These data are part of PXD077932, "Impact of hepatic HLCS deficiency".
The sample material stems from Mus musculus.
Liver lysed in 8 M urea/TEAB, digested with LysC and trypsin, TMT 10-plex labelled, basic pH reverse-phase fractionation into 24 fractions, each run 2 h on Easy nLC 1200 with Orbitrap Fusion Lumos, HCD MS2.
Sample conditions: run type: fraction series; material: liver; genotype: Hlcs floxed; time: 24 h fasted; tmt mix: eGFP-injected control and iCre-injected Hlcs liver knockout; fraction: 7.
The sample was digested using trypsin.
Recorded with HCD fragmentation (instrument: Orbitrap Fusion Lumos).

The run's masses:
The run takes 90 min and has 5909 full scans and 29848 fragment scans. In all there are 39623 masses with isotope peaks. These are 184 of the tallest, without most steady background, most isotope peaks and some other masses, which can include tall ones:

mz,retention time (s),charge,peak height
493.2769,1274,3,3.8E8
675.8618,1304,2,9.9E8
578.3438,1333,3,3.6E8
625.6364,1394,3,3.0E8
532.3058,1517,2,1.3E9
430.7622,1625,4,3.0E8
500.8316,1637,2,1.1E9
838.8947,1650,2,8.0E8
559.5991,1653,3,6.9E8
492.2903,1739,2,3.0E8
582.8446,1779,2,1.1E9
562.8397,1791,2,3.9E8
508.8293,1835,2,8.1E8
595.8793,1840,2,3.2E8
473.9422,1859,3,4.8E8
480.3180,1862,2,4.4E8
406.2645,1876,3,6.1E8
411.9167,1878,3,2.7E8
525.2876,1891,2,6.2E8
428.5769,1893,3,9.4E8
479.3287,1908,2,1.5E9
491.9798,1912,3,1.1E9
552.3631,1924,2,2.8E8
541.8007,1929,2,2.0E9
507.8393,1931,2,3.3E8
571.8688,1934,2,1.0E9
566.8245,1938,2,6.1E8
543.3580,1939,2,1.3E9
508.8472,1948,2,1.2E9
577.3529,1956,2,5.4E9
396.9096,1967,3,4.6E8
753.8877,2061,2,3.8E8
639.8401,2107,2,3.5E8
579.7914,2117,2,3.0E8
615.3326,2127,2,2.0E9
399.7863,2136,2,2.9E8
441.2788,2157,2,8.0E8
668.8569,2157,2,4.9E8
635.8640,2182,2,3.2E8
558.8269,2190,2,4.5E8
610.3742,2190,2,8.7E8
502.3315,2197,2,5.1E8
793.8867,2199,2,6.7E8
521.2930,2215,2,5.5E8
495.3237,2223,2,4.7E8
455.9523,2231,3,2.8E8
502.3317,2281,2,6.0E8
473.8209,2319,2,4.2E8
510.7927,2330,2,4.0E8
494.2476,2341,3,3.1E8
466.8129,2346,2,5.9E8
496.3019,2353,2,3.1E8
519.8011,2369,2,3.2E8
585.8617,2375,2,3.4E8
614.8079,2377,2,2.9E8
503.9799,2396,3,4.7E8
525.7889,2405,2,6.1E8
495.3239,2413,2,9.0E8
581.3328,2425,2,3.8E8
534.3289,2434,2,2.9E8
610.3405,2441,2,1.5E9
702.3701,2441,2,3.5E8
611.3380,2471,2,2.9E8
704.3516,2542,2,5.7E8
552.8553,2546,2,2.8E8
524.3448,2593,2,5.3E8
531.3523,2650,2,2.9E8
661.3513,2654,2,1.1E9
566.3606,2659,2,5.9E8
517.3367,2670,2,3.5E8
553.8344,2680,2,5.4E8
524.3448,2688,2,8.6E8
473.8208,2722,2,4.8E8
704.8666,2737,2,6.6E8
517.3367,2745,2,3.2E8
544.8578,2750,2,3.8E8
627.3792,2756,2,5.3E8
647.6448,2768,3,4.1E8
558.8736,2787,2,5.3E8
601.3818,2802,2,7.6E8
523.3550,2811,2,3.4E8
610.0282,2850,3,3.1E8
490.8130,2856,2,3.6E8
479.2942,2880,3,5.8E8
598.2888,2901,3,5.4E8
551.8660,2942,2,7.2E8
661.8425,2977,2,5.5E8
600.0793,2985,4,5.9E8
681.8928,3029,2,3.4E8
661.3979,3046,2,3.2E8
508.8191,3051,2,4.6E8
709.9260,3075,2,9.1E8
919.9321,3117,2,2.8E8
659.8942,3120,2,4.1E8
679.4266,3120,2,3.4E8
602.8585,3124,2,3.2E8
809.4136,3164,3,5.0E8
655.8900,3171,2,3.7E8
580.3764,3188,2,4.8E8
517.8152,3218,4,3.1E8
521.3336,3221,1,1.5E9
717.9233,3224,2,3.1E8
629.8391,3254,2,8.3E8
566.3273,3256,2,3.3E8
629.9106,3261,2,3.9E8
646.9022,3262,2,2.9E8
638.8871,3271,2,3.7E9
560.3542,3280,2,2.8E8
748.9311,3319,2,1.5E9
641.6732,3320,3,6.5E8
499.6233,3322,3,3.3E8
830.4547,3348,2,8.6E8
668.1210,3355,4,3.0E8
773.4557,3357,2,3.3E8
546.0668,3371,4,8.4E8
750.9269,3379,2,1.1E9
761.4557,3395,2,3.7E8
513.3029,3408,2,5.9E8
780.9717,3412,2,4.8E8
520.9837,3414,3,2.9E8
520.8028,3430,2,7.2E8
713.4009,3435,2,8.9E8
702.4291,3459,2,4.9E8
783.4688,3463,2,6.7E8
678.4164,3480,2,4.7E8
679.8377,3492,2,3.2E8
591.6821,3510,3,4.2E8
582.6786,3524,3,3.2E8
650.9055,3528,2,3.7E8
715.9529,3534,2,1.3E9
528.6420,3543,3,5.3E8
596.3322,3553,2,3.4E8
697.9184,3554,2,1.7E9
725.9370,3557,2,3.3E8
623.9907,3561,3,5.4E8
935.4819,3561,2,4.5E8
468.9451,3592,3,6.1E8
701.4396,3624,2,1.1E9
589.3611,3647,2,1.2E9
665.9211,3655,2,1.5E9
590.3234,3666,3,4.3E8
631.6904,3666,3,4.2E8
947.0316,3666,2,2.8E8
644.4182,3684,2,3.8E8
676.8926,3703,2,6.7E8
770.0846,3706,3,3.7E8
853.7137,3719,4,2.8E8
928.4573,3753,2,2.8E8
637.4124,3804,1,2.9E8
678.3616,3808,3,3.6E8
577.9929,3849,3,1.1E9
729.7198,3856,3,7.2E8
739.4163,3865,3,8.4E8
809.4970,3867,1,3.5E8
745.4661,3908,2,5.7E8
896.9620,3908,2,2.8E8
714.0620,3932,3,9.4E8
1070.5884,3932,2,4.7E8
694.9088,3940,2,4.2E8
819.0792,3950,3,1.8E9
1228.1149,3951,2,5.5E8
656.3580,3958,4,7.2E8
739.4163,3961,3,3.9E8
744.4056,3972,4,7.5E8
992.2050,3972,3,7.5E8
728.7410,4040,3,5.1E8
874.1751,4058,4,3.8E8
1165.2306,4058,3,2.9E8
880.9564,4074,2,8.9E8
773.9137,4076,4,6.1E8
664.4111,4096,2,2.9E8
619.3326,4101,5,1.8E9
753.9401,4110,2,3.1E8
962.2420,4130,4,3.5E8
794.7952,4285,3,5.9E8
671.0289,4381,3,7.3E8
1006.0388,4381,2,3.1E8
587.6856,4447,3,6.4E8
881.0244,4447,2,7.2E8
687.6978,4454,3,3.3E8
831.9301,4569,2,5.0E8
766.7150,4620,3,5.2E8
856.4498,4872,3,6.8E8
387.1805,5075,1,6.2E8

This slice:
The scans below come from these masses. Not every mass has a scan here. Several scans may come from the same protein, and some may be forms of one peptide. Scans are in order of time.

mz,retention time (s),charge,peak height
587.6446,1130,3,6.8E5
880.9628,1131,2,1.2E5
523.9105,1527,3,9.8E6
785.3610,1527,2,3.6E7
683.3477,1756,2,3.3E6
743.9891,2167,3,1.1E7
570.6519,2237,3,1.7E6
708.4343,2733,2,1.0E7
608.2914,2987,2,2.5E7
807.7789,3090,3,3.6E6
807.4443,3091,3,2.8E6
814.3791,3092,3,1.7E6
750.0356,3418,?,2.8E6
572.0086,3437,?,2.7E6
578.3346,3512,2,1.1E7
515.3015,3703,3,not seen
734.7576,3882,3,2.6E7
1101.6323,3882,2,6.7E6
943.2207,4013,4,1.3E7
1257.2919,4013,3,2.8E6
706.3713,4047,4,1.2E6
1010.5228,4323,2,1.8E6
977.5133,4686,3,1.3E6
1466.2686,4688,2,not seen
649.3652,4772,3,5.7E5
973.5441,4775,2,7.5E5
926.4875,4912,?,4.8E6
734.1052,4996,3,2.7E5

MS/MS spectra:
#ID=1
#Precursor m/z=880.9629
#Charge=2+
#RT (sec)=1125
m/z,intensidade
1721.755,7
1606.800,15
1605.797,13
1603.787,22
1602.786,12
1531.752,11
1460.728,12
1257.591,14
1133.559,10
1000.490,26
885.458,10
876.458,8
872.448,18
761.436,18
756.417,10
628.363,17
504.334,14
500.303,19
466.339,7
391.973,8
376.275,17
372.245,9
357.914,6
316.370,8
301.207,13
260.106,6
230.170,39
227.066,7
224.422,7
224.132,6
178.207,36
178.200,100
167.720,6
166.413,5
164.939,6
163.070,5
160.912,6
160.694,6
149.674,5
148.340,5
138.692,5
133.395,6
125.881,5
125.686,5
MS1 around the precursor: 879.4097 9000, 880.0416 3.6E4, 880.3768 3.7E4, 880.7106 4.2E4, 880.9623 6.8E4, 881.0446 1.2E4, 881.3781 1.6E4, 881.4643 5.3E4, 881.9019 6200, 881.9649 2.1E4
Rank 1: [TMT6plex]-AAQQQEDQEQK[TMT6plex]
How sure: very strong, 99%
Fragment assignments: {"cleaved tag": 230.170, "b7": 1000.490, "b3": 500.303, "prec-NH3++": 872.448, "y4": 761.436, "y1": 376.275, "b4": 628.363, "b9": 1257.591, "y2": 504.334, "b1": 301.207, "y10": 1460.728, "b5": 756.417, "b6": 885.458, "y7": 1133.559, "b2": 372.245, "y5": 876.458}

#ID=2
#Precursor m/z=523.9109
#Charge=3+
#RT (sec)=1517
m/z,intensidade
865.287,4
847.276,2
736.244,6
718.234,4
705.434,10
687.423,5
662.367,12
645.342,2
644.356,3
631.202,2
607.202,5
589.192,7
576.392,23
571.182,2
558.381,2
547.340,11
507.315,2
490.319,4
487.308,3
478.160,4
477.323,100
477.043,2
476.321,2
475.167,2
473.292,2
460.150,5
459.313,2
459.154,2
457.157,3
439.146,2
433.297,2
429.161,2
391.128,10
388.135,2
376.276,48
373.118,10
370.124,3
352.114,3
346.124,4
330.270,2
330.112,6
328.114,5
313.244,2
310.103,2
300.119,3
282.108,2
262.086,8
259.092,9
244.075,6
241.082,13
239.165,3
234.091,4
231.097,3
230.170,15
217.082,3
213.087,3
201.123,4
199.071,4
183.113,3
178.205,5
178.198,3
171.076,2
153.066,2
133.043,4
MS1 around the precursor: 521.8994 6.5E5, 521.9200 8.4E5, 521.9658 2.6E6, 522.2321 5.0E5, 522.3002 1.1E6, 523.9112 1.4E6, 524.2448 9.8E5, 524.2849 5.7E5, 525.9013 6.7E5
Rank 1: C[Carbamidomethyl]TESEEEEVTK[TMT6plex]
How sure: very strong, 99%
Fragment assignments: {"y2": 477.323, "y1": 376.276, "y3": 576.392, "cleaved tag": 230.170, "internal-EE-H2O": 241.082, "y4": 705.434, "b3-H2O": 373.118, "b3": 391.128, "internal-EE": 259.092, "b2": 262.086, "b5-H2O": 589.192, "b2-H2O": 244.075, "b6": 736.244, "b4-H2O": 460.150, "b5": 607.202, "y4-H2O": 687.423, "internal-ESE-H2O": 328.114, "b4": 478.160, "a2": 234.091, "a1": 133.043, "b6-H2O": 718.234, "internal-ESE": 346.124, "b7": 865.287, "internal-ES-H2O": 199.071, "internal-VT": 201.123, "internal-EEE-H2O": 370.124, "internal-ES": 217.082, "internal-TE": 231.097, "internal-VT-H2O": 183.113, "y2++": 239.165, "internal-TE-H2O": 213.087, "internal-EEE": 388.135, "y3-H2O": 558.381, "internal-ESEE": 475.167, "y2-H2O": 459.313, "b7-H2O": 847.276}

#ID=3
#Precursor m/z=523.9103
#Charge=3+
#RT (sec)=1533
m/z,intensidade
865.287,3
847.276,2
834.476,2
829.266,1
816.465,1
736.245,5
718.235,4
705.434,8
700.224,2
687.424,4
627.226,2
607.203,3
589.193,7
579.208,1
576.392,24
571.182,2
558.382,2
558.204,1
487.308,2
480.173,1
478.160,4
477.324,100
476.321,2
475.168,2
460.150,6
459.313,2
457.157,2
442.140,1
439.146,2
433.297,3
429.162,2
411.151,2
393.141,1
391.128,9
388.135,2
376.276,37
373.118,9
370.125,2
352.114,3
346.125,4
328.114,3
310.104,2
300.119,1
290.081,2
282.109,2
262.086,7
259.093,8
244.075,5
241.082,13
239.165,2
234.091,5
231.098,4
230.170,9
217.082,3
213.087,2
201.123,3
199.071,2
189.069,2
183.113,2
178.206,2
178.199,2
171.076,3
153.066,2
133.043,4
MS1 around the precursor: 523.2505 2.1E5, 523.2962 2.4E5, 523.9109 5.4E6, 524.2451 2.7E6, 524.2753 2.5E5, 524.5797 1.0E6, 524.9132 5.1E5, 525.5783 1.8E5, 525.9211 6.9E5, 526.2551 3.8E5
The same precursor as scan 2 and at about the same time. Shared peaks include scan 2's b5, b6, b7, y1, y2, y2++, y3 and y4.
Rank 1: C[Carbamidomethyl]TESEEEEVTK[TMT6plex]
How sure: very strong, 99%
Fragment assignments: {"y2": 477.324, "y1": 376.276, "y3": 576.392, "internal-EE-H2O": 241.082, "b3-H2O": 373.118, "b3": 391.128, "cleaved tag": 230.170, "internal-EE": 259.093, "y4": 705.434, "b5-H2O": 589.193, "b2": 262.086, "b4-H2O": 460.150, "b2-H2O": 244.075, "a2": 234.091, "b6": 736.245, "b4": 478.160, "y4-H2O": 687.424, "b6-H2O": 718.235, "internal-ESE": 346.125, "a1": 133.043, "internal-TE": 231.098, "b5": 607.203, "internal-ESE-H2O": 328.114, "b7": 865.287, "internal-ES": 217.082, "internal-VT": 201.123, "y3-H2O": 558.382, "internal-EEE-H2O": 370.125, "internal-EEE": 388.135, "y2-H2O": 459.313, "y2++": 239.165, "internal-VT-H2O": 183.113, "internal-ESEE": 475.168, "b7-H2O": 847.276, "internal-ES-H2O": 199.071, "internal-TE-H2O": 213.087, "y5": 834.476, "a5": 579.208, "y5-H2O": 816.465}

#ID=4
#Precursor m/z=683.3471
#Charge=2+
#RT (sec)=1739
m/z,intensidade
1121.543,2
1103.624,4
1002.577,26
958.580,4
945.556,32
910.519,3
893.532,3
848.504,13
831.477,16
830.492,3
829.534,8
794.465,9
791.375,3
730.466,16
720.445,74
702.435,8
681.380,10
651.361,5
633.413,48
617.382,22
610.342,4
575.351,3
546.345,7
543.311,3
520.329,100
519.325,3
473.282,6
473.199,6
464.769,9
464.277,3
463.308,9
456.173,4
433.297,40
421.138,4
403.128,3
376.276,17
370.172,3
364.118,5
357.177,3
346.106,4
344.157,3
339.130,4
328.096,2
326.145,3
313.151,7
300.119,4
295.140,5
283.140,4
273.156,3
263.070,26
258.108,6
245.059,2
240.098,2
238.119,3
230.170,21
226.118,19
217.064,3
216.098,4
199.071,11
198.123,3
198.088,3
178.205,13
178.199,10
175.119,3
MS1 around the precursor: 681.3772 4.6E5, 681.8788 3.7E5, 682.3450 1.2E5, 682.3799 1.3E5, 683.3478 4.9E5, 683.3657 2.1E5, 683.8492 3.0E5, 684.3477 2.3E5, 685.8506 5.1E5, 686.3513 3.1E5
Rank 1: M[Oxidation]DTGPQSLSGK[TMT6plex]
How sure: very strong, 99%
Fragment assignments: {"y3": 520.329, "y5": 720.445, "y4": 633.413, "y2": 433.297, "y7": 945.556, "y8": 1002.577, "b2": 263.070, "cleaved tag": 230.170, "internal-PQ": 226.118, "y1": 376.276, "y6-NH3": 831.477, "y6": 848.504, "b2-CH4SO": 199.071, "y7-NH3++": 464.769, "y5-H2O": 702.435, "internal-PQS": 313.151, "y7++": 473.282, "b3": 364.118, "internal-PQS-H2O": 295.140, "y9": 1103.624, "internal-QS": 216.098, "internal-GPQ": 283.140, "b3-CH4SO": 300.119, "b4": 421.138, "b3-H2O": 346.106, "internal-GPQS": 370.172, "y7-H2O++": 464.277, "internal-QS-H2O": 198.088, "y6-H2O": 830.492, "internal-PQ-CO": 198.123, "b4-H2O": 403.128, "y9-H2O++": 543.311, "b2-H2O": 245.059}

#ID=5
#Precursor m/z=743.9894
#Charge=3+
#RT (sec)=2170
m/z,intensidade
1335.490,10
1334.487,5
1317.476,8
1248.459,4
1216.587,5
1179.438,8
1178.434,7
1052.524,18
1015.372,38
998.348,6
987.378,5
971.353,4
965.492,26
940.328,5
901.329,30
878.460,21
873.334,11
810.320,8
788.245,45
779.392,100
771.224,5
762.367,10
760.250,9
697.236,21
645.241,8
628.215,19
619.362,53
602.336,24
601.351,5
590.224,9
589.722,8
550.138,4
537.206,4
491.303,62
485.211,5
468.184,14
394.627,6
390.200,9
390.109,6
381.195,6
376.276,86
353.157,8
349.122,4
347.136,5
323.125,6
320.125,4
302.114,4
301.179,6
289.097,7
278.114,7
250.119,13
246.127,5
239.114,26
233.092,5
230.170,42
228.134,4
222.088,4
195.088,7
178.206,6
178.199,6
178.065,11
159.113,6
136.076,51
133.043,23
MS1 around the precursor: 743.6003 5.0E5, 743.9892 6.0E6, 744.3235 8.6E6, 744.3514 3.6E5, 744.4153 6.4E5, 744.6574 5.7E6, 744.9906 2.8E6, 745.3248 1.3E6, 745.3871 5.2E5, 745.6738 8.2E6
Rank 1: THNDC[Carbamidomethyl]C[Carbamidomethyl]INYSSVC[Carbamidomethyl]QDK[TMT6plex]
How sure: very strong, 99%
Fragment assignments: {"y4": 779.392, "y1": 376.276, "y2": 491.303, "y3": 619.362, "immonium Y": 136.076, "b6": 788.245, "cleaved tag": 230.170, "b8": 1015.372, "b7": 901.329, "y6": 965.492, "b2": 239.114, "y3-NH3": 602.336, "immonium C(cam)": 133.043, "y5": 878.460, "b5": 628.215, "y7": 1052.524, "b4": 468.184, "internal-NY-CO": 250.119, "a7": 873.334, "y4-NH3": 762.367, "a6": 760.250, "b9++ isotope": 590.224, "y4++": 390.200, "b9 isotope": 1179.438, "b9++": 589.722, "b3": 353.157, "internal-C[Carbamidomethyl]Q": 289.097, "internal-NY": 278.114, "b9": 1178.434, "b8-NH3": 998.348, "b6++": 394.627, "y3-H2O++": 301.179, "internal-NDC[Carbamidomethyl]": 390.109, "y4-H2O++": 381.195, "internal-SVC[Carbamidomethyl]": 347.136, "b11-H2O": 1334.487, "a8": 987.378, "b6-NH3": 771.224, "y3-H2O": 601.351, "internal-NDC[Carbamidomethyl]C[Carbamidomethyl]": 550.138, "internal-IN": 228.134}

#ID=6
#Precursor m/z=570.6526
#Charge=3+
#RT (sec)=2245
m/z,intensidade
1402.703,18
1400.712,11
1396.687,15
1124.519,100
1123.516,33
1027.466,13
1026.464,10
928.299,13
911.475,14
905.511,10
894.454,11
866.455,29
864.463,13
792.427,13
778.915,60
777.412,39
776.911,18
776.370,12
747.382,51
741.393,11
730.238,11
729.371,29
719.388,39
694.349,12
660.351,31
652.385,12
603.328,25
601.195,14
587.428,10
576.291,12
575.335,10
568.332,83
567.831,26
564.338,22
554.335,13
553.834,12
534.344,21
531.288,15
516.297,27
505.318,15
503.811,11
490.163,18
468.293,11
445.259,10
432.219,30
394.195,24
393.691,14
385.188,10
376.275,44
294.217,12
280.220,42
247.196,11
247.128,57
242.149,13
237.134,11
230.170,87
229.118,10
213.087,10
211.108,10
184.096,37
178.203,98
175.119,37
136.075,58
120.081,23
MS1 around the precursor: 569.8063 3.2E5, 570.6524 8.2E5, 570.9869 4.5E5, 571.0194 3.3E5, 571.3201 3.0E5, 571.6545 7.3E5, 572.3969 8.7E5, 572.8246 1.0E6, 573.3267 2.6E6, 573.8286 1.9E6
Rank 1: [TMT6plex]-K[TMT6plex]PSYAEIC[Carbamidomethyl]QR
How sure: strong, 90%
Fragment assignments: {"cleaved tag": 230.170, "immonium Y": 136.075, "y1": 175.119, "y9": 1123.516, "b6++": 567.831, "y8 isotope": 1027.466, "y4": 576.291, "b1++": 294.217, "y6": 776.370, "y8": 1026.464, "b1": 587.428}

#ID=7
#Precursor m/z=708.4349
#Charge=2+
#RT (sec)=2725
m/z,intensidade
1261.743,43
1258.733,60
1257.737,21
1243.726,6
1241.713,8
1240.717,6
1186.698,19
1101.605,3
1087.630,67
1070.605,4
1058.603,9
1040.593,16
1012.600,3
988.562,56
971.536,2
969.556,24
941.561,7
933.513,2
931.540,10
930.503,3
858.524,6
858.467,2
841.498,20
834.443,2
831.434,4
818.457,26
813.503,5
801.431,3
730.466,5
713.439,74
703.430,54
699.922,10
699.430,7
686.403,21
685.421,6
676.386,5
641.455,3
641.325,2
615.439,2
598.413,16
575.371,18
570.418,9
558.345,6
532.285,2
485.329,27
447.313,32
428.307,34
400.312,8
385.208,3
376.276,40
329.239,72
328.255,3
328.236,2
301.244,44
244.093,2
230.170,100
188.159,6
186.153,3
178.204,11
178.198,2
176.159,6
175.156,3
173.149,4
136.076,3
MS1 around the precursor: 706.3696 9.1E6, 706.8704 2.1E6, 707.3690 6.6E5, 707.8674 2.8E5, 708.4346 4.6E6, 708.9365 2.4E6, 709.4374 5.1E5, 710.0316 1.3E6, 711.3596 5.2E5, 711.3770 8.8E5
Rank 1: [TMT6plex]-VVGLDQQAK[TMT6plex]
How sure: very strong, 99%
Fragment assignments: {"cleaved tag": 230.170, "b5": 713.439, "b1": 329.239, "y8": 1087.630, "y7": 988.562, "y4": 703.430, "a1": 301.244, "y1": 376.276, "b2": 428.307, "y2": 447.313, "b3": 485.329, "y5": 818.457, "b7": 969.556, "y4-NH3": 686.403, "b6": 841.498, "y3": 575.371, "b8": 1040.593, "b4": 598.413, "prec-NH3++": 699.922, "y6": 931.540, "a4": 570.418, "a2": 400.312, "a7": 941.561, "prec-H2O++": 699.430, "y4-H2O": 685.421, "y3-NH3": 558.345, "a6": 813.503, "y8-NH3": 1070.605, "y5-NH3": 801.431, "internal-VGLD": 385.208, "a8": 1012.600, "internal-DQ": 244.093, "y7-NH3": 971.536}

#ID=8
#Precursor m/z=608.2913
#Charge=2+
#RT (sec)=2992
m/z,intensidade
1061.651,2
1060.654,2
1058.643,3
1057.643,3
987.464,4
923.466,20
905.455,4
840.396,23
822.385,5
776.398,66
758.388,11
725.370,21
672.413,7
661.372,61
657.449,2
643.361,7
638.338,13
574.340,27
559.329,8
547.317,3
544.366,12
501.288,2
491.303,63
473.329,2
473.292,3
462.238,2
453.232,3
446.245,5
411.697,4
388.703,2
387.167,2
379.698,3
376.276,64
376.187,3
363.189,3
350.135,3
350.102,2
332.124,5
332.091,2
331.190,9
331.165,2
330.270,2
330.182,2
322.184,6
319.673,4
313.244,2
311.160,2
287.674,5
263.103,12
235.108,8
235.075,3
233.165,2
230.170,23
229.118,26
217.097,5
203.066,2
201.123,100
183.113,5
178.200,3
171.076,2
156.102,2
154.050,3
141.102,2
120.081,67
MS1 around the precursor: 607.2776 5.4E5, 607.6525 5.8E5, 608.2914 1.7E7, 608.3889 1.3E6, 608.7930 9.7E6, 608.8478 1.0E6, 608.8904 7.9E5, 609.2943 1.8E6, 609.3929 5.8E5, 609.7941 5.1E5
Rank 1: DLFDSM[Oxidation]DK[TMT6plex]
How sure: very strong, 99%
Fragment assignments: {"a2": 201.123, "immonium F": 120.081, "y5-CH4SO": 776.398, "y1": 376.276, "y2": 491.303, "y4-CH4SO": 661.372, "y3-CH4SO": 574.340, "b2": 229.118, "cleaved tag": 230.170, "y5": 840.396, "y4": 725.370, "y6-CH4SO": 923.466, "y3": 638.338, "internal-FD": 263.103, "y4-CH4SO++": 331.190, "internal-FD-CO": 235.108, "internal-FDS-H2O": 332.124, "y5-H2O": 822.385, "y6": 987.464, "y5-H2O++": 411.697, "internal-FDS": 350.135, "y2-H2O": 473.292, "b3": 376.187, "internal-SM[Oxidation]": 235.075, "y4++": 363.189, "internal-DSM[Oxidation]": 350.102, "internal-DSM[Oxidation]-H2O": 332.091, "internal-DS": 203.066}

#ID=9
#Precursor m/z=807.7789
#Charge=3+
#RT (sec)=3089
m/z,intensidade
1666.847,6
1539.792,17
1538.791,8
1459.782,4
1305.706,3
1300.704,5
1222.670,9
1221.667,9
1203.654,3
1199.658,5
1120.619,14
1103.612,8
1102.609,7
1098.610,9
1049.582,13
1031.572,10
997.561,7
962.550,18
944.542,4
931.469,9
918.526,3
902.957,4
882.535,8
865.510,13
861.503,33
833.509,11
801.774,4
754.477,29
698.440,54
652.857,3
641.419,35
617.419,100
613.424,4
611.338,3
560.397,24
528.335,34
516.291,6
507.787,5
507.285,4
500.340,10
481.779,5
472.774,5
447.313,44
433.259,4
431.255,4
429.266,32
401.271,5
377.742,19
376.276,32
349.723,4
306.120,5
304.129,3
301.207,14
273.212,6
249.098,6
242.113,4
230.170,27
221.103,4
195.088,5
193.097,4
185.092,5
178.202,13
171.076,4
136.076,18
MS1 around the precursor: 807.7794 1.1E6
Rank 1: [TMT6plex]-AQVLGYTSATTTDQHGLAK[TMT6plex] selected as M+1
How sure: very strong, 99%
Fragment assignments: {"y4": 617.419, "b5": 698.440, "y2": 447.313, "b4": 641.419, "b3": 528.335, "b6": 861.503, "y1": 376.276, "b2": 429.266, "y5": 754.477, "cleaved tag": 230.170, "y3": 560.397, "y5++": 377.742, "immonium Y": 136.076, "b7": 962.550, "b13 isotope": 1539.792, "b1": 301.207, "b9": 1120.619, "b8": 1049.582, "y6-NH3": 865.510, "a6": 833.509, "a3": 500.340, "b8-H2O": 1031.572, "b10 isotope": 1222.670, "y8": 1098.610, "b10": 1221.667, "b13": 1538.791, "b9-H2O isotope": 1103.612, "y6": 882.535, "y7": 997.561, "b9-H2O": 1102.609, "a1": 273.212, "b14": 1666.847, "y9": 1199.658, "internal-HG": 195.088, "a2": 401.271, "y10": 1300.704, "prec-NH3+++": 801.774, "b7-H2O": 944.542, "y6-NH3++": 433.259, "a4": 613.424, "b10-H2O": 1203.654}

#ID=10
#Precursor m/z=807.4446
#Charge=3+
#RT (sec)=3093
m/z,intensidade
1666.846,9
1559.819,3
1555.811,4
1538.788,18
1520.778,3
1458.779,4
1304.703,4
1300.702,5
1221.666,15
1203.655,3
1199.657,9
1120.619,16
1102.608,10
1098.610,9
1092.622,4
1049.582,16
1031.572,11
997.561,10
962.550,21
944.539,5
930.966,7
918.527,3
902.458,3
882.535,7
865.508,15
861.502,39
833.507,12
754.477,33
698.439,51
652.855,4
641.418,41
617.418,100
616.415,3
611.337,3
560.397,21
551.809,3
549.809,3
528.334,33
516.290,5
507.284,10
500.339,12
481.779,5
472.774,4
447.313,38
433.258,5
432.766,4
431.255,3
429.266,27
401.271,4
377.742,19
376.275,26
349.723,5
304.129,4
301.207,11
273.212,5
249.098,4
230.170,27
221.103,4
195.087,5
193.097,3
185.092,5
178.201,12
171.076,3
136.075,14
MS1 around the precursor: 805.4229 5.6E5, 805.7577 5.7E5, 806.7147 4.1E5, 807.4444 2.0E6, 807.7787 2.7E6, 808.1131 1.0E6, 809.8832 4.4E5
Rank 1: [TMT6plex]-AQVLGYTSATTTDQHGLAK[TMT6plex]
How sure: very strong, 99%
Fragment assignments: {"y4": 617.418, "b5": 698.439, "b4": 641.418, "b6": 861.502, "y2": 447.313, "y5": 754.477, "b3": 528.334, "cleaved tag": 230.170, "b2": 429.266, "y1": 376.275, "b7": 962.550, "y3": 560.397, "y5++": 377.742, "b13": 1538.788, "b9": 1120.619, "b8": 1049.582, "y6-NH3": 865.508, "b10": 1221.666, "immonium Y": 136.075, "a6": 833.507, "a3": 500.339, "b8-H2O": 1031.572, "b1": 301.207, "y7": 997.561, "b9-H2O": 1102.608, "y8": 1098.610, "b14": 1666.846, "y9": 1199.657, "b16++": 930.966, "y6": 882.535, "internal-HG": 195.087, "y10": 1300.702, "y6-NH3++": 433.258, "b7-H2O": 944.539, "a1": 273.212, "a2": 401.271, "a9": 1092.622, "b11-H2O": 1304.703, "y12": 1458.779, "y13": 1559.819, "b15++": 902.458, "b10-H2O": 1203.655, "y8++": 549.809, "b13-H2O": 1520.778}

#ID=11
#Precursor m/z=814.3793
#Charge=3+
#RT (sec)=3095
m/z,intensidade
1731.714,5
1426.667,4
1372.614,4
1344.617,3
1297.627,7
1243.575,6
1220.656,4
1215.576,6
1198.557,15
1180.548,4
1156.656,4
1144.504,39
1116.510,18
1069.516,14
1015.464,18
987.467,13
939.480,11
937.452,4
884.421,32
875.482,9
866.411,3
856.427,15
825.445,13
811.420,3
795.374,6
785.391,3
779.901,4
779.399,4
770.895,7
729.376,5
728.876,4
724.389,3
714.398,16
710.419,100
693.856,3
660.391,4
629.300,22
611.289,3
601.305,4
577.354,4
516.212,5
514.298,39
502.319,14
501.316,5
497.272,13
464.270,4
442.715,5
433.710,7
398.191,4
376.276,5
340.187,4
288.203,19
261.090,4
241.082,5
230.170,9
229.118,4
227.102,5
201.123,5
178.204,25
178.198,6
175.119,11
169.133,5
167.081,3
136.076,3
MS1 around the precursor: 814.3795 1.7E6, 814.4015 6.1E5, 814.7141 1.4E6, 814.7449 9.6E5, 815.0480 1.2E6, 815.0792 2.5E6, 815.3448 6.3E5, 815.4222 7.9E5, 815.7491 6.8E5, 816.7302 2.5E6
Rank 1: not identified

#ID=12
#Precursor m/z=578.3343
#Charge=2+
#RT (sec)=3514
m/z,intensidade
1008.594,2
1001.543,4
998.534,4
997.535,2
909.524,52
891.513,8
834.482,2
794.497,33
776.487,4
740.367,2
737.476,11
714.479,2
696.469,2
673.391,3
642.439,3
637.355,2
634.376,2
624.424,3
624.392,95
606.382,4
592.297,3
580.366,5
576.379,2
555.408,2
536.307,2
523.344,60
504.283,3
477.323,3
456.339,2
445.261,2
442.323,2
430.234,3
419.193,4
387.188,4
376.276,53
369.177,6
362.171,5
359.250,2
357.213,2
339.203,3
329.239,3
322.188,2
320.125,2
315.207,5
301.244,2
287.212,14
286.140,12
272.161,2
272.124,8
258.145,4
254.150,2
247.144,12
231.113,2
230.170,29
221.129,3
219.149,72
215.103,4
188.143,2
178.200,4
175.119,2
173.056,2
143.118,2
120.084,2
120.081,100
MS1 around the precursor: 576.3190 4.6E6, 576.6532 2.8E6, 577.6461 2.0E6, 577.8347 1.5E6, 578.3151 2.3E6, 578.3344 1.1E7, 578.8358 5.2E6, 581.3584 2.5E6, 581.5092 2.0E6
Rank 1: FVDGLTFK[TMT6plex]
How sure: very strong, 99%
Fragment assignments: {"immonium F": 120.081, "y3": 624.392, "a2": 219.149, "y2": 523.344, "y1": 376.276, "y6": 909.524, "y5": 794.497, "cleaved tag": 230.170, "b2": 247.144, "internal-DGL": 286.140, "y4": 737.476, "y6-H2O": 891.513, "internal-VDG": 272.124, "b3": 362.171, "y3-H2O": 606.382, "b4": 419.193, "internal-VD": 215.103, "internal-DGLT": 387.188, "y5-H2O": 776.487, "internal-GLT": 272.161, "internal-DG": 173.056, "internal-GLT-H2O": 254.150, "y7": 1008.594, "y1-NH3": 359.250}

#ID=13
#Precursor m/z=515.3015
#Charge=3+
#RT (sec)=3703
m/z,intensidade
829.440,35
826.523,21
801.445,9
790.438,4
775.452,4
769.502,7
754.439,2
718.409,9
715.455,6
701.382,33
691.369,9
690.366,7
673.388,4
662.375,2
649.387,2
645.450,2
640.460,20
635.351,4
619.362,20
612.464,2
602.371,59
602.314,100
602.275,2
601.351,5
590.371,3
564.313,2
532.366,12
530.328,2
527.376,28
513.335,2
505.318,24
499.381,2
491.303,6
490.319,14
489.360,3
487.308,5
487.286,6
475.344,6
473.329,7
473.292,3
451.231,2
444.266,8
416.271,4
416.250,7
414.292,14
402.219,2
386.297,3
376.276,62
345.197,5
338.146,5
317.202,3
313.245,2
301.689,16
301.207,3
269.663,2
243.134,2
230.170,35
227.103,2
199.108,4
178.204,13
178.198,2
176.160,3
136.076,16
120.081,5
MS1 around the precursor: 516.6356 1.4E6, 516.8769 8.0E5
Rank 1: [TMT6plex]-WADVQLPEK[TMT6plex]
How sure: very strong, 99%
Fragment assignments: {"b3": 602.314, "y1": 376.276, "y3": 602.371, "cleaved tag": 230.170, "b5": 829.440, "b4": 701.382, "y2": 505.318, "y3++": 301.689, "a5": 801.445, "b1": 416.250, "b2": 487.286, "y4": 715.455, "y2-H2O": 487.308, "internal-PE-CO": 199.108, "a4": 673.388, "internal-PE": 227.103}

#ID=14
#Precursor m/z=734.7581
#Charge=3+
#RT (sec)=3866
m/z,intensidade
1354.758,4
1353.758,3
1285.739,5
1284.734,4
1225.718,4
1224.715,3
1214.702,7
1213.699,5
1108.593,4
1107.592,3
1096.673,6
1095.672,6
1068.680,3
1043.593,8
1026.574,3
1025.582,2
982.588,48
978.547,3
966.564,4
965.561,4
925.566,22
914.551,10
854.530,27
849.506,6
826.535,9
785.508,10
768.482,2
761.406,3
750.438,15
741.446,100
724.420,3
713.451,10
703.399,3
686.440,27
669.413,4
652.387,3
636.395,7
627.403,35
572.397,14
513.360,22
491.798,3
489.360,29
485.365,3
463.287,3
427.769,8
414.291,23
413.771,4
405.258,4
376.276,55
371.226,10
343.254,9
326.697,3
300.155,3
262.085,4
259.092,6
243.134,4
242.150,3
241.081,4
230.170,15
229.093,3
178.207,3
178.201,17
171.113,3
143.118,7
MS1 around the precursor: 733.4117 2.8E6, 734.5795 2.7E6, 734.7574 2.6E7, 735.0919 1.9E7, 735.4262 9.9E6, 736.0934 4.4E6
Rank 1: [TMT6plex]-LAVNNIAGIEEVNM[Oxidation]IK[TMT6plex]
How sure: very strong, 99%
Fragment assignments: {"b5": 741.446, "y1": 376.276, "b8": 982.588, "b4": 627.403, "y2": 489.360, "y4-CH4SO": 686.440, "b6": 854.530, "b2": 414.291, "b3": 513.360, "b7": 925.566, "y4": 750.438, "cleaved tag": 230.170, "y3-CH4SO": 572.397, "a5": 713.451, "y5-CH4SO": 785.508, "y6-CH4SO": 914.551, "a6": 826.535, "b1": 343.254, "y7-CH4SO": 1043.593, "internal-AV-CO": 143.118, "y3": 636.395, "y9-CH4SO isotope": 1214.702, "b9 isotope": 1096.673, "internal-EE": 259.092, "b9": 1095.672, "y5": 849.506, "y10-CH4SO isotope": 1285.739, "y9-CH4SO": 1213.699, "b10 isotope": 1225.718, "b11 isotope": 1354.758, "b8-NH3 isotope": 966.564, "y10-CH4SO": 1284.734, "b8-NH3": 965.561, "internal-EE-H2O": 241.081, "internal-IE": 243.134, "internal-NM[Oxidation]": 262.085, "internal-AV": 171.113, "internal-IAG": 242.150, "internal-NN": 229.093, "y7": 1107.592, "b11": 1353.758, "b10": 1224.715, "y6": 978.547, "internal-GIE": 300.155, "b5-NH3": 724.420, "a3": 485.365}

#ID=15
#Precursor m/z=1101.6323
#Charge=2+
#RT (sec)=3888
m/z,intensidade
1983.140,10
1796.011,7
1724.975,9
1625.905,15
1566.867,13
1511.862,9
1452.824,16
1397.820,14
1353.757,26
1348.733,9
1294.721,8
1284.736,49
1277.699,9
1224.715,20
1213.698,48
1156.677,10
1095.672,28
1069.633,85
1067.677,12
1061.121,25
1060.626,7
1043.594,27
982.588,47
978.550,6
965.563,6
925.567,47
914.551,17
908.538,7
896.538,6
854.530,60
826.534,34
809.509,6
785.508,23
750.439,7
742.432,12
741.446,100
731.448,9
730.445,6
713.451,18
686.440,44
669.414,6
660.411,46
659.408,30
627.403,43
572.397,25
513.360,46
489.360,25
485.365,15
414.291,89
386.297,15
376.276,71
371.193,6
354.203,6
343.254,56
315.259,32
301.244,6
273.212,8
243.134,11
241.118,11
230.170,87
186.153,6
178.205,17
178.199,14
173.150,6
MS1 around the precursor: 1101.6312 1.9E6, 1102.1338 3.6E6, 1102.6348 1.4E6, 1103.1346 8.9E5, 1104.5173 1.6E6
The same neutral mass as scan 14, at another charge and at about the same time. Shared peaks include scan 14's b8, b9, b10, b11, y1, y2, y4 and y6.
Rank 1: [TMT6plex]-LAVNNIAGIEEVNM[Oxidation]IK[TMT6plex]
How sure: very strong, 99%
Fragment assignments: {"b5": 741.446, "b2": 414.291, "cleaved tag": 230.170, "prec-CH4SO++": 1069.633, "y1": 376.276, "b6": 854.530, "b1": 343.254, "y10-CH4SO": 1284.736, "y9-CH4SO": 1213.698, "b8": 982.588, "b7": 925.567, "b3": 513.360, "y4-CH4SO": 686.440, "b4": 627.403, "a6": 826.534, "a1": 315.259, "b9": 1095.672, "y7-CH4SO": 1043.594, "b11": 1353.757, "y2": 489.360, "y3-CH4SO": 572.397, "y5-CH4SO": 785.508, "b10": 1224.715, "a5": 713.451, "y6-CH4SO": 914.551, "b12": 1452.824, "y13-CH4SO": 1625.905, "a2": 386.297, "a3": 485.365, "y11-CH4SO": 1397.820, "b13": 1566.867, "a9": 1067.677, "internal-IE": 243.134, "y8-CH4SO": 1156.677, "y9": 1277.699, "y12-CH4SO": 1511.862, "y10": 1348.733, "y14-CH4SO": 1724.975, "y15-CH4SO": 1796.011, "y4": 750.439, "b7-NH3": 908.538, "y6": 978.550, "b8-NH3": 965.563, "internal-AGIE": 371.193}

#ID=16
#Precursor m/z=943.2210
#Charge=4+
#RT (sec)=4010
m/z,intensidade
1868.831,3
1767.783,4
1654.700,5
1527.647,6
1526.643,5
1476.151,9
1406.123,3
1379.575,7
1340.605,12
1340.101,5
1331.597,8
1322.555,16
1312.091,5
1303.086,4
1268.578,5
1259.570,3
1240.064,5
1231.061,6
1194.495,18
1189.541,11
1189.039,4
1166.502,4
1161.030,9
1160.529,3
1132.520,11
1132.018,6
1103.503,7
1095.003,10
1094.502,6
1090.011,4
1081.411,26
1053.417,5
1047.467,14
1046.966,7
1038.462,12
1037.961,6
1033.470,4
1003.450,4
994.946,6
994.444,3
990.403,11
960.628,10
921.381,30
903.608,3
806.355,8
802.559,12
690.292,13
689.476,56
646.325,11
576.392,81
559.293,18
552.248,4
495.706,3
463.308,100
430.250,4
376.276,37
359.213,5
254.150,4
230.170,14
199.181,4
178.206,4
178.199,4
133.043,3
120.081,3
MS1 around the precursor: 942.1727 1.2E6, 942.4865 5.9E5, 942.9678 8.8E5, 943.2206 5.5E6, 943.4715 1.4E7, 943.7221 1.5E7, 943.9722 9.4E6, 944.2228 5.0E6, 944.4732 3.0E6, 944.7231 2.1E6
Rank 1: [TMT6plex]-EAESC[Carbamidomethyl]DC[Carbamidomethyl]LQGFQLTHSLGGGTGSGMGTLLISK[TMT6plex]
How sure: very strong, 99%
Fragment assignments: {"y2": 463.308, "y3": 576.392, "y4": 689.476, "y1": 376.276, "b6": 921.381, "b7": 1081.411, "b3": 559.293, "b8": 1194.495, "b9": 1322.555, "cleaved tag": 230.170, "b16++ isotope": 1047.467, "y5": 802.559, "b16-NH3++": 1038.462, "b24++ isotope": 1340.605, "b4": 646.325, "b18++ isotope": 1132.520, "b20++ isotope": 1189.541, "b17-NH3++": 1095.003, "y7": 960.628, "b27-NH3++": 1476.151, "b19++ isotope": 1161.030, "b24-NH3++": 1331.597, "b5": 806.355, "b10": 1379.575, "b16++": 1046.966, "b17++": 1103.503, "b21-NH3++": 1231.061, "b16-H2O++": 1037.961, "b17-H2O++": 1094.502, "b18++": 1132.018, "b11 isotope": 1527.647, "b15-NH3++": 994.946, "a7": 1053.417, "b24++": 1340.101, "b11": 1526.643, "b12": 1654.700, "b1": 359.213, "b23-NH3++": 1303.086, "b15++": 1003.450, "a8": 1166.502, "b2": 430.250, "b20++": 1189.039, "b13": 1767.783, "y6": 903.608, "immonium C(cam)": 133.043, "b19++": 1160.529, "b14": 1868.831, "immonium F": 120.081, "b22-NH3++": 1259.570, "b15-H2O++": 994.444}

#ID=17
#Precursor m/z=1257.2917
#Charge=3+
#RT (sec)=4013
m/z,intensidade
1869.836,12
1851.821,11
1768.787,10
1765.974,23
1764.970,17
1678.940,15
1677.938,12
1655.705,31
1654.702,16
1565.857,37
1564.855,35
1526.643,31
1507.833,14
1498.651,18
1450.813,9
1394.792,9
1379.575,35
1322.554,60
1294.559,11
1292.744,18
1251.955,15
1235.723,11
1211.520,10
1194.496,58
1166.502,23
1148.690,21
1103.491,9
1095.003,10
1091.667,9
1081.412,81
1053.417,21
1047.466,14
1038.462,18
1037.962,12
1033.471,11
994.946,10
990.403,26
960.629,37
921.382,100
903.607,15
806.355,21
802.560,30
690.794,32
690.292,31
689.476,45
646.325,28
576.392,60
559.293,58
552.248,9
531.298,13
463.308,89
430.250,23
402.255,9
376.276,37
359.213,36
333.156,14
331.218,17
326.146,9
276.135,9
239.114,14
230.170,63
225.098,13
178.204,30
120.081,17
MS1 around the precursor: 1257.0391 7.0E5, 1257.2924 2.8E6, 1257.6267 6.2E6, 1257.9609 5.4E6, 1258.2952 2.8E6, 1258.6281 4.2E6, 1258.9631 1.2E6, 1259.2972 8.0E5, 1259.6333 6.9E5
The same neutral mass as scan 16, in a different charge state and at about the same time. Shared peaks include scan 16's b12, y1, y2, y3, y4, y5, y6 and y7.
Rank 1: [TMT6plex]-EAESC[Carbamidomethyl]DC[Carbamidomethyl]LQGFQLTHSLGGGTGSGMGTLLISK[TMT6plex]
How sure: very strong, 99%
Fragment assignments: {"b6": 921.382, "y2": 463.308, "b7": 1081.412, "cleaved tag": 230.170, "b9": 1322.554, "y3": 576.392, "b8": 1194.496, "b3": 559.293, "y4": 689.476, "y1": 376.276, "y15 isotope": 1565.857, "y7": 960.629, "b1": 359.213, "b10": 1379.575, "y15": 1564.855, "b11": 1526.643, "b12 isotope": 1655.705, "y5": 802.560, "b4": 646.325, "y17 isotope": 1765.974, "b2": 430.250, "a8": 1166.502, "y9": 1148.690, "a7": 1053.417, "b5": 806.355, "y11": 1292.744, "a11": 1498.651, "b16-NH3++": 1038.462, "immonium F": 120.081, "y17": 1764.970, "a1": 331.218, "b12": 1654.702, "y16 isotope": 1678.940, "y6": 903.607, "internal-TH": 239.114, "internal-QGF": 333.156, "y14": 1507.833, "internal-HS": 225.098, "a3": 531.298, "b16-H2O++": 1037.962, "y16": 1677.938, "a9": 1294.559, "b14-NH3": 1851.821, "y10": 1235.723, "b17-NH3++": 1095.003, "b15-NH3++": 994.946, "y8": 1091.667, "y13": 1450.813, "internal-THS": 326.146, "a2": 402.255, "internal-FQ": 276.135}

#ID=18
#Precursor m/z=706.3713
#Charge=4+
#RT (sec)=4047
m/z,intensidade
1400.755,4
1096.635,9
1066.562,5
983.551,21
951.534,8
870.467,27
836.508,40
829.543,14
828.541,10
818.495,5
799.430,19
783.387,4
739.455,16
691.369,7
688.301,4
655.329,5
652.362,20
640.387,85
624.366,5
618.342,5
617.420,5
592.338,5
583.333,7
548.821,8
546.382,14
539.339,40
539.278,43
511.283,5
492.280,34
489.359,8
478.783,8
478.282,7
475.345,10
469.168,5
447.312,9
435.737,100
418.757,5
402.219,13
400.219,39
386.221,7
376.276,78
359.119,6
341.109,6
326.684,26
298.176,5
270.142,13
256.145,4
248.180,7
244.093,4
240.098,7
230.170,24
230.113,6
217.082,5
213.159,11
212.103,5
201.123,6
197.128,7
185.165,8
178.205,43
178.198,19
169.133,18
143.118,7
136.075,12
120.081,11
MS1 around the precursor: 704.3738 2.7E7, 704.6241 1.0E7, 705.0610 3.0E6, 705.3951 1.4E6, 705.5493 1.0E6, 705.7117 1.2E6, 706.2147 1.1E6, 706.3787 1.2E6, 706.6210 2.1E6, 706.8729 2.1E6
Rank 1: [TMT6plex]-GDHLFALLSSETQQDDPVTYK[TMT6plex]
How sure: very strong, 99%
Fragment assignments: {"b6++": 435.737, "y3": 640.387, "y1": 376.276, "b3": 539.278, "y2": 539.339, "y5": 836.508, "b5++": 400.219, "b7++": 492.280, "b6": 870.467, "b4++": 326.684, "cleaved tag": 230.170, "b7": 983.551, "b4": 652.362, "b5": 799.430, "internal-PV-CO": 169.133, "y4": 739.455, "b2": 402.219, "b3++": 270.142, "immonium Y": 136.075, "immonium F": 120.081, "b8": 1096.635, "y6": 951.534, "b8++": 548.821, "b9-H2O++": 583.333, "internal-PV": 197.128, "b11-H2O++": 691.369, "internal-QDD": 359.119, "internal-TQ": 230.113, "internal-LS": 201.123, "b9++": 592.338, "y7": 1066.562, "a4": 624.366, "internal-TQ-H2O": 212.103, "y5++": 418.757, "y5-H2O": 818.495, "a3": 511.283, "internal-SE": 217.082, "internal-PVT": 298.176, "internal-QD": 244.093}

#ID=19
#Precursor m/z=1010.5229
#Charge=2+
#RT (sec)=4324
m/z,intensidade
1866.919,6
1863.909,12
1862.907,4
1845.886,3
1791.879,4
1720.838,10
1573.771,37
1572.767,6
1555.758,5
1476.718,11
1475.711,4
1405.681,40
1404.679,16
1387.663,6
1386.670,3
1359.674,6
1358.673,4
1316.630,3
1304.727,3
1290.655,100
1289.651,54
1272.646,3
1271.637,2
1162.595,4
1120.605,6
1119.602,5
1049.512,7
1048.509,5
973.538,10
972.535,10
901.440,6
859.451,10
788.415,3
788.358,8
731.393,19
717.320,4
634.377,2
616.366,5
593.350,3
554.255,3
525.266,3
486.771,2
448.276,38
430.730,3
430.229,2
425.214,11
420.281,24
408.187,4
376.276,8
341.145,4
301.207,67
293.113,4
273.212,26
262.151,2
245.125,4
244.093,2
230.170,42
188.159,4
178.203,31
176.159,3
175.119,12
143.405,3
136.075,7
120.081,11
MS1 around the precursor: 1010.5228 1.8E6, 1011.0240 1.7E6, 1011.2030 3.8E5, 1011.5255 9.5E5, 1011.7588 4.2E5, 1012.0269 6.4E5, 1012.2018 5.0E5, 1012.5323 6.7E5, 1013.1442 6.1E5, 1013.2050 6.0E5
Rank 1: [TMT6plex]-AFPAN[Deamidated]GALFLAYEYSR
How sure: very strong, 99%
Fragment assignments: {"b1": 301.207, "y11": 1289.651, "cleaved tag": 230.170, "b2": 448.276, "a1": 273.212, "a2": 420.281, "b5": 731.393, "y12": 1404.679, "y1": 175.119, "y3": 425.214, "immonium F": 120.081, "b7": 859.451, "b8 isotope": 973.538, "b8": 972.535, "y6": 788.358, "immonium Y": 136.075, "y8 isotope": 1049.512, "b9 isotope": 1120.605, "y12-NH3": 1387.663, "y14": 1572.767, "y7": 901.440, "y8": 1048.509, "b4": 616.366, "b9": 1119.602, "y13": 1475.711, "y3-NH3": 408.187, "internal-PAN[Deamidated]G": 341.145, "y5": 717.320, "internal-YE": 293.113, "y2-NH3": 245.125, "b6": 788.415, "y12-H2O": 1386.670, "y11-H2O isotope": 1272.646, "internal-PAN[Deamidated]GAL": 525.266, "y4": 554.255, "y2": 262.151, "internal-AN[Deamidated]G": 244.093, "y11-H2O": 1271.637}

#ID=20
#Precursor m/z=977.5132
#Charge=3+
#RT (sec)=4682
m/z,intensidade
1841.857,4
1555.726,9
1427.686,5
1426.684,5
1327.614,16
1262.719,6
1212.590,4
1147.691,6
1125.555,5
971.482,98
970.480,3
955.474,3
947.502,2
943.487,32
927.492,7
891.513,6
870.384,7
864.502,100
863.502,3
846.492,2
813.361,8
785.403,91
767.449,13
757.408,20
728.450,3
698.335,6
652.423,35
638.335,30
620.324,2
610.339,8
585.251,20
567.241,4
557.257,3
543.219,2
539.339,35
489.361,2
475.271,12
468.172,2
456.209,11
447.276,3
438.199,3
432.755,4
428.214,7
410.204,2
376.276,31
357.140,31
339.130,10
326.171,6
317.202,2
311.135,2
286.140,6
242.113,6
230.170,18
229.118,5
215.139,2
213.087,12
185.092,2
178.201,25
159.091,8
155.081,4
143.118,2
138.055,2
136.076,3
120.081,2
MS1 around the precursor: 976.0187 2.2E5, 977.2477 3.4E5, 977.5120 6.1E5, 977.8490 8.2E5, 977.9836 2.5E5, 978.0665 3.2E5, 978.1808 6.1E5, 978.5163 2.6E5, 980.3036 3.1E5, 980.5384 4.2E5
Rank 1: [TMT6plex]-SGTYFWPGSDVEIDGILPDIYK[TMT6plex]
How sure: very strong, 99%
Fragment assignments: {"y5": 864.502, "b6": 971.482, "b5": 785.403, "y3": 652.423, "y2": 539.339, "a6": 943.487, "internal-PGSD": 357.140, "y1": 376.276, "b4": 638.335, "internal-PGSDVE": 585.251, "a5": 757.408, "cleaved tag": 230.170, "b10": 1327.614, "y4": 767.449, "internal-PD": 213.087, "b3": 475.271, "internal-PGSDV": 456.209, "b12": 1555.726, "immonium W": 159.091, "a4": 610.339, "internal-LPD": 326.171, "y8": 1147.691, "internal-IDG": 286.140, "y9": 1262.719, "internal-PGS": 242.113, "b11 isotope": 1427.686, "b11": 1426.684, "b8": 1125.555, "internal-VE": 229.118, "internal-PG": 155.081, "y5++": 432.755, "b9": 1212.590, "a3": 447.276, "immonium Y": 136.076, "internal-PD-CO": 185.092, "immonium F": 120.081, "b1": 317.202, "y5-H2O": 846.492, "b4-H2O": 620.324}

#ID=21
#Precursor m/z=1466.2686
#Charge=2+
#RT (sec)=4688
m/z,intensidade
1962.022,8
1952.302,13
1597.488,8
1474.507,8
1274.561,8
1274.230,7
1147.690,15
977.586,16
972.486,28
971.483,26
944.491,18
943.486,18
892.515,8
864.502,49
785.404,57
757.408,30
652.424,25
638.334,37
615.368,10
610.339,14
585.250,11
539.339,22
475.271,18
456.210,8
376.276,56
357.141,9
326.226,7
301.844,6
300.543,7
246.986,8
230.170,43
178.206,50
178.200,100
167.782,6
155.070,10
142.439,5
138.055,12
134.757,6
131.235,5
Rank 1: [TMT6plex]-SGTYFWPGSDVEIDGILPDIYK[TMT6plex] selected as M+1
How sure: strong, 90%
Fragment assignments: {"b5": 785.404, "y1": 376.276, "y5": 864.502, "cleaved tag": 230.170, "b4": 638.334, "a5": 757.408, "b6 isotope": 972.486, "b6": 971.483, "y3": 652.424, "y2": 539.339, "b3": 475.271, "a6 isotope": 944.491, "a6": 943.486, "y6": 977.586, "y8": 1147.690, "a4": 610.339, "internal-PGSDVE": 585.250, "internal-PGSD": 357.141, "internal-PGSDV": 456.210}

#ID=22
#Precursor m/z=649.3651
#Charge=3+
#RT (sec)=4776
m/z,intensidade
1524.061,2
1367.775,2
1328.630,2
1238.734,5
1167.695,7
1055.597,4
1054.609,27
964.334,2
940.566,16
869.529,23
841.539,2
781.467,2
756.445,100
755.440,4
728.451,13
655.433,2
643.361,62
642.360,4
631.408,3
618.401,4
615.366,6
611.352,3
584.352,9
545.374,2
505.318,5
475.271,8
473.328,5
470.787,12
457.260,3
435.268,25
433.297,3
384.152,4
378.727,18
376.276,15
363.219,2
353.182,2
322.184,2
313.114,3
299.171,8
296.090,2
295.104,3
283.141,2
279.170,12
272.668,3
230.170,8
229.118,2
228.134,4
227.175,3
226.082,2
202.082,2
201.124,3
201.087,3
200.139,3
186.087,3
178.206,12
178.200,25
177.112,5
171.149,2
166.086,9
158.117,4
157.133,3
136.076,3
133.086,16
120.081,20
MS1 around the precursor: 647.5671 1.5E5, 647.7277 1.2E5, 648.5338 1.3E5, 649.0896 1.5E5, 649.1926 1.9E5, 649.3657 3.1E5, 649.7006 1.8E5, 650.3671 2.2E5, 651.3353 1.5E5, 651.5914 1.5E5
Rank 1: [TMT6plex]-GTSPALIANIAENSVLF
How sure: very strong, 99%
Fragment assignments: {"b6": 756.445, "b5": 643.361, "b9": 1054.609, "b7": 869.529, "immonium F": 120.081, "b8": 940.566, "a6": 728.451, "y2": 279.170, "y1": 166.086, "internal-IAN": 299.171, "cleaved tag": 230.170, "b3": 475.271, "b10": 1167.695, "a5": 615.366, "b11": 1238.734, "internal-NI": 228.134, "internal-AN": 186.087, "internal-LI": 227.175, "internal-AE": 201.087, "b3-H2O": 457.260, "internal-NI-CO": 200.139, "b12": 1367.775, "internal-NS": 202.082, "a7": 841.539}

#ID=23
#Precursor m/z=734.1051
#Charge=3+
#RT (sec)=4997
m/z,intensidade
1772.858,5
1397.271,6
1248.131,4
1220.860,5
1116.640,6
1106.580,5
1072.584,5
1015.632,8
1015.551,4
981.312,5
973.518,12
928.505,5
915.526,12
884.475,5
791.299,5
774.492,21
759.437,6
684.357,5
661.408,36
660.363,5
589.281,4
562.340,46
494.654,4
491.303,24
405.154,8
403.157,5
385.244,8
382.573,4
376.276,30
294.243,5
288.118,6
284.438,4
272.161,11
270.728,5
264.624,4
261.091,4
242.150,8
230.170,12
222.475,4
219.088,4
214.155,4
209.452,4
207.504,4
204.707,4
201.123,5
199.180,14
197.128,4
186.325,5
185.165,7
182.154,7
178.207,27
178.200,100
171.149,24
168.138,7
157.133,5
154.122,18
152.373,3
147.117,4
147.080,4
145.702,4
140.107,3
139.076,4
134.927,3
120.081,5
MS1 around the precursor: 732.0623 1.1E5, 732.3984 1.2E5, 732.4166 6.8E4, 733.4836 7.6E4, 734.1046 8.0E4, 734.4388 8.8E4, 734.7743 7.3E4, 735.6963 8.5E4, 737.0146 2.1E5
Rank 1: TGIIVTTSEAVLLQLVADK[TMT6plex]
How sure: very strong, 99%
Fragment assignments: {"y3": 562.340, "y4": 661.408, "y1": 376.276, "y2": 491.303, "y5": 774.492, "b10": 973.518, "cleaved tag": 230.170, "b3": 272.161, "y7": 1015.632, "b4": 385.244, "internal-SEA": 288.118, "b11": 1072.584, "b9-H2O": 884.475}

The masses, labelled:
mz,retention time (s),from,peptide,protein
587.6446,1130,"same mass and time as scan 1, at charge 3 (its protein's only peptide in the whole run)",[TMT6plex]-AAQQQEDQEQK[TMT6plex],Igbp1 (rests on one peptide)
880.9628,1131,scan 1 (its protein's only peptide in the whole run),[TMT6plex]-AAQQQEDQEQK[TMT6plex],Igbp1 (rests on one peptide)
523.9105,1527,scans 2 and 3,C[Carbamidomethyl]TESEEEEVTK[TMT6plex],Usp14
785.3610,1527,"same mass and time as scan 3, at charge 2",C[Carbamidomethyl]TESEEEEVTK[TMT6plex],Usp14
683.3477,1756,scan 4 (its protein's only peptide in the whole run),M[Oxidation]DTGPQSLSGK[TMT6plex],Gtf2f1 (rests on one peptide)
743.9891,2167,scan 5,THNDC[Carbamidomethyl]C[Carbamidomethyl]INYSSVC[Carbamidomethyl]QDK[TMT6plex],Enpp1
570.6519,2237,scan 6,[TMT6plex]-K[TMT6plex]PSYAEIC[Carbamidomethyl]QR,Larp4b
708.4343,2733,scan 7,[TMT6plex]-VVGLDQQAK[TMT6plex],Slc25a15
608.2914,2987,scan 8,DLFDSM[Oxidation]DK[TMT6plex],Usp14
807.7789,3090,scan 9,[TMT6plex]-AQVLGYTSATTTDQHGLAK[TMT6plex] selected as M+1,Mug2
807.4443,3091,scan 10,[TMT6plex]-AQVLGYTSATTTDQHGLAK[TMT6plex],Mug2
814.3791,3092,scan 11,unknown,-
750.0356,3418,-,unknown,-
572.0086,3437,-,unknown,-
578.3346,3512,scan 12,FVDGLTFK[TMT6plex],Mov10
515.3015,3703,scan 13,[TMT6plex]-WADVQLPEK[TMT6plex],Mov10
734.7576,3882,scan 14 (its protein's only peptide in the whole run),[TMT6plex]-LAVNNIAGIEEVNM[Oxidation]IK[TMT6plex],Btf3l4 (rests on one peptide)
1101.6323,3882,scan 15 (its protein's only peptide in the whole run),[TMT6plex]-LAVNNIAGIEEVNM[Oxidation]IK[TMT6plex],Btf3l4 (rests on one peptide)
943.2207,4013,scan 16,[TMT6plex]-EAESC[Carbamidomethyl]DC[Carbamidomethyl]LQGFQLTHSLGGGTGSGMGTLLISK[TMT6plex],Tubb4b (or a close relative)
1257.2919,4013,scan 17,[TMT6plex]-EAESC[Carbamidomethyl]DC[Carbamidomethyl]LQGFQLTHSLGGGTGSGMGTLLISK[TMT6plex],Tubb4b (or a close relative)
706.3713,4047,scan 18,[TMT6plex]-GDHLFALLSSETQQDDPVTYK[TMT6plex],Mov10
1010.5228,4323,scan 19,[TMT6plex]-AFPAN[Deamidated]GALFLAYEYSR,Slc25a15
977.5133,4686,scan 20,[TMT6plex]-SGTYFWPGSDVEIDGILPDIYK[TMT6plex],Enpp1
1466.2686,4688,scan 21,[TMT6plex]-SGTYFWPGSDVEIDGILPDIYK[TMT6plex] selected as M+1,Enpp1
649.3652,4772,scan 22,[TMT6plex]-GTSPALIANIAENSVLF,Slc25a15
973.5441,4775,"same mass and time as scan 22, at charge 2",[TMT6plex]-GTSPALIANIAENSVLF,Slc25a15
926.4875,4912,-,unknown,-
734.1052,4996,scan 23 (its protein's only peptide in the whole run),TGIIVTTSEAVLLQLVADK[TMT6plex],Isoc1 (rests on one peptide)

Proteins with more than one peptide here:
- Scans 2, 3 and 8: 2 peptides of Ubiquitin carboxyl-terminal hydrolase 14 (Usp14, Q9JMA1). These scans cover residues 158-165 and 257-267 of its 493 residues.
- Scans 5, 20 and 21: 2 peptides of Ectonucleotide pyrophosphatase/phosphodiesterase family member 1 (Enpp1, P06802). These scans cover residues 154-169 and 299-320 of its 906 residues.
- Scans 7, 19 and 22: 3 peptides of Mitochondrial ornithine transporter 1 (Slc25a15, Q9WVD5). These scans cover residues 66-82, 95-103 and 276-291 of its 301 residues.
- Scans 12, 13 and 18: 3 peptides of Putative helicase MOV-10 (Mov10, P23249). These scans cover residues 82-90, 395-415 and 438-445 of its 1004 residues.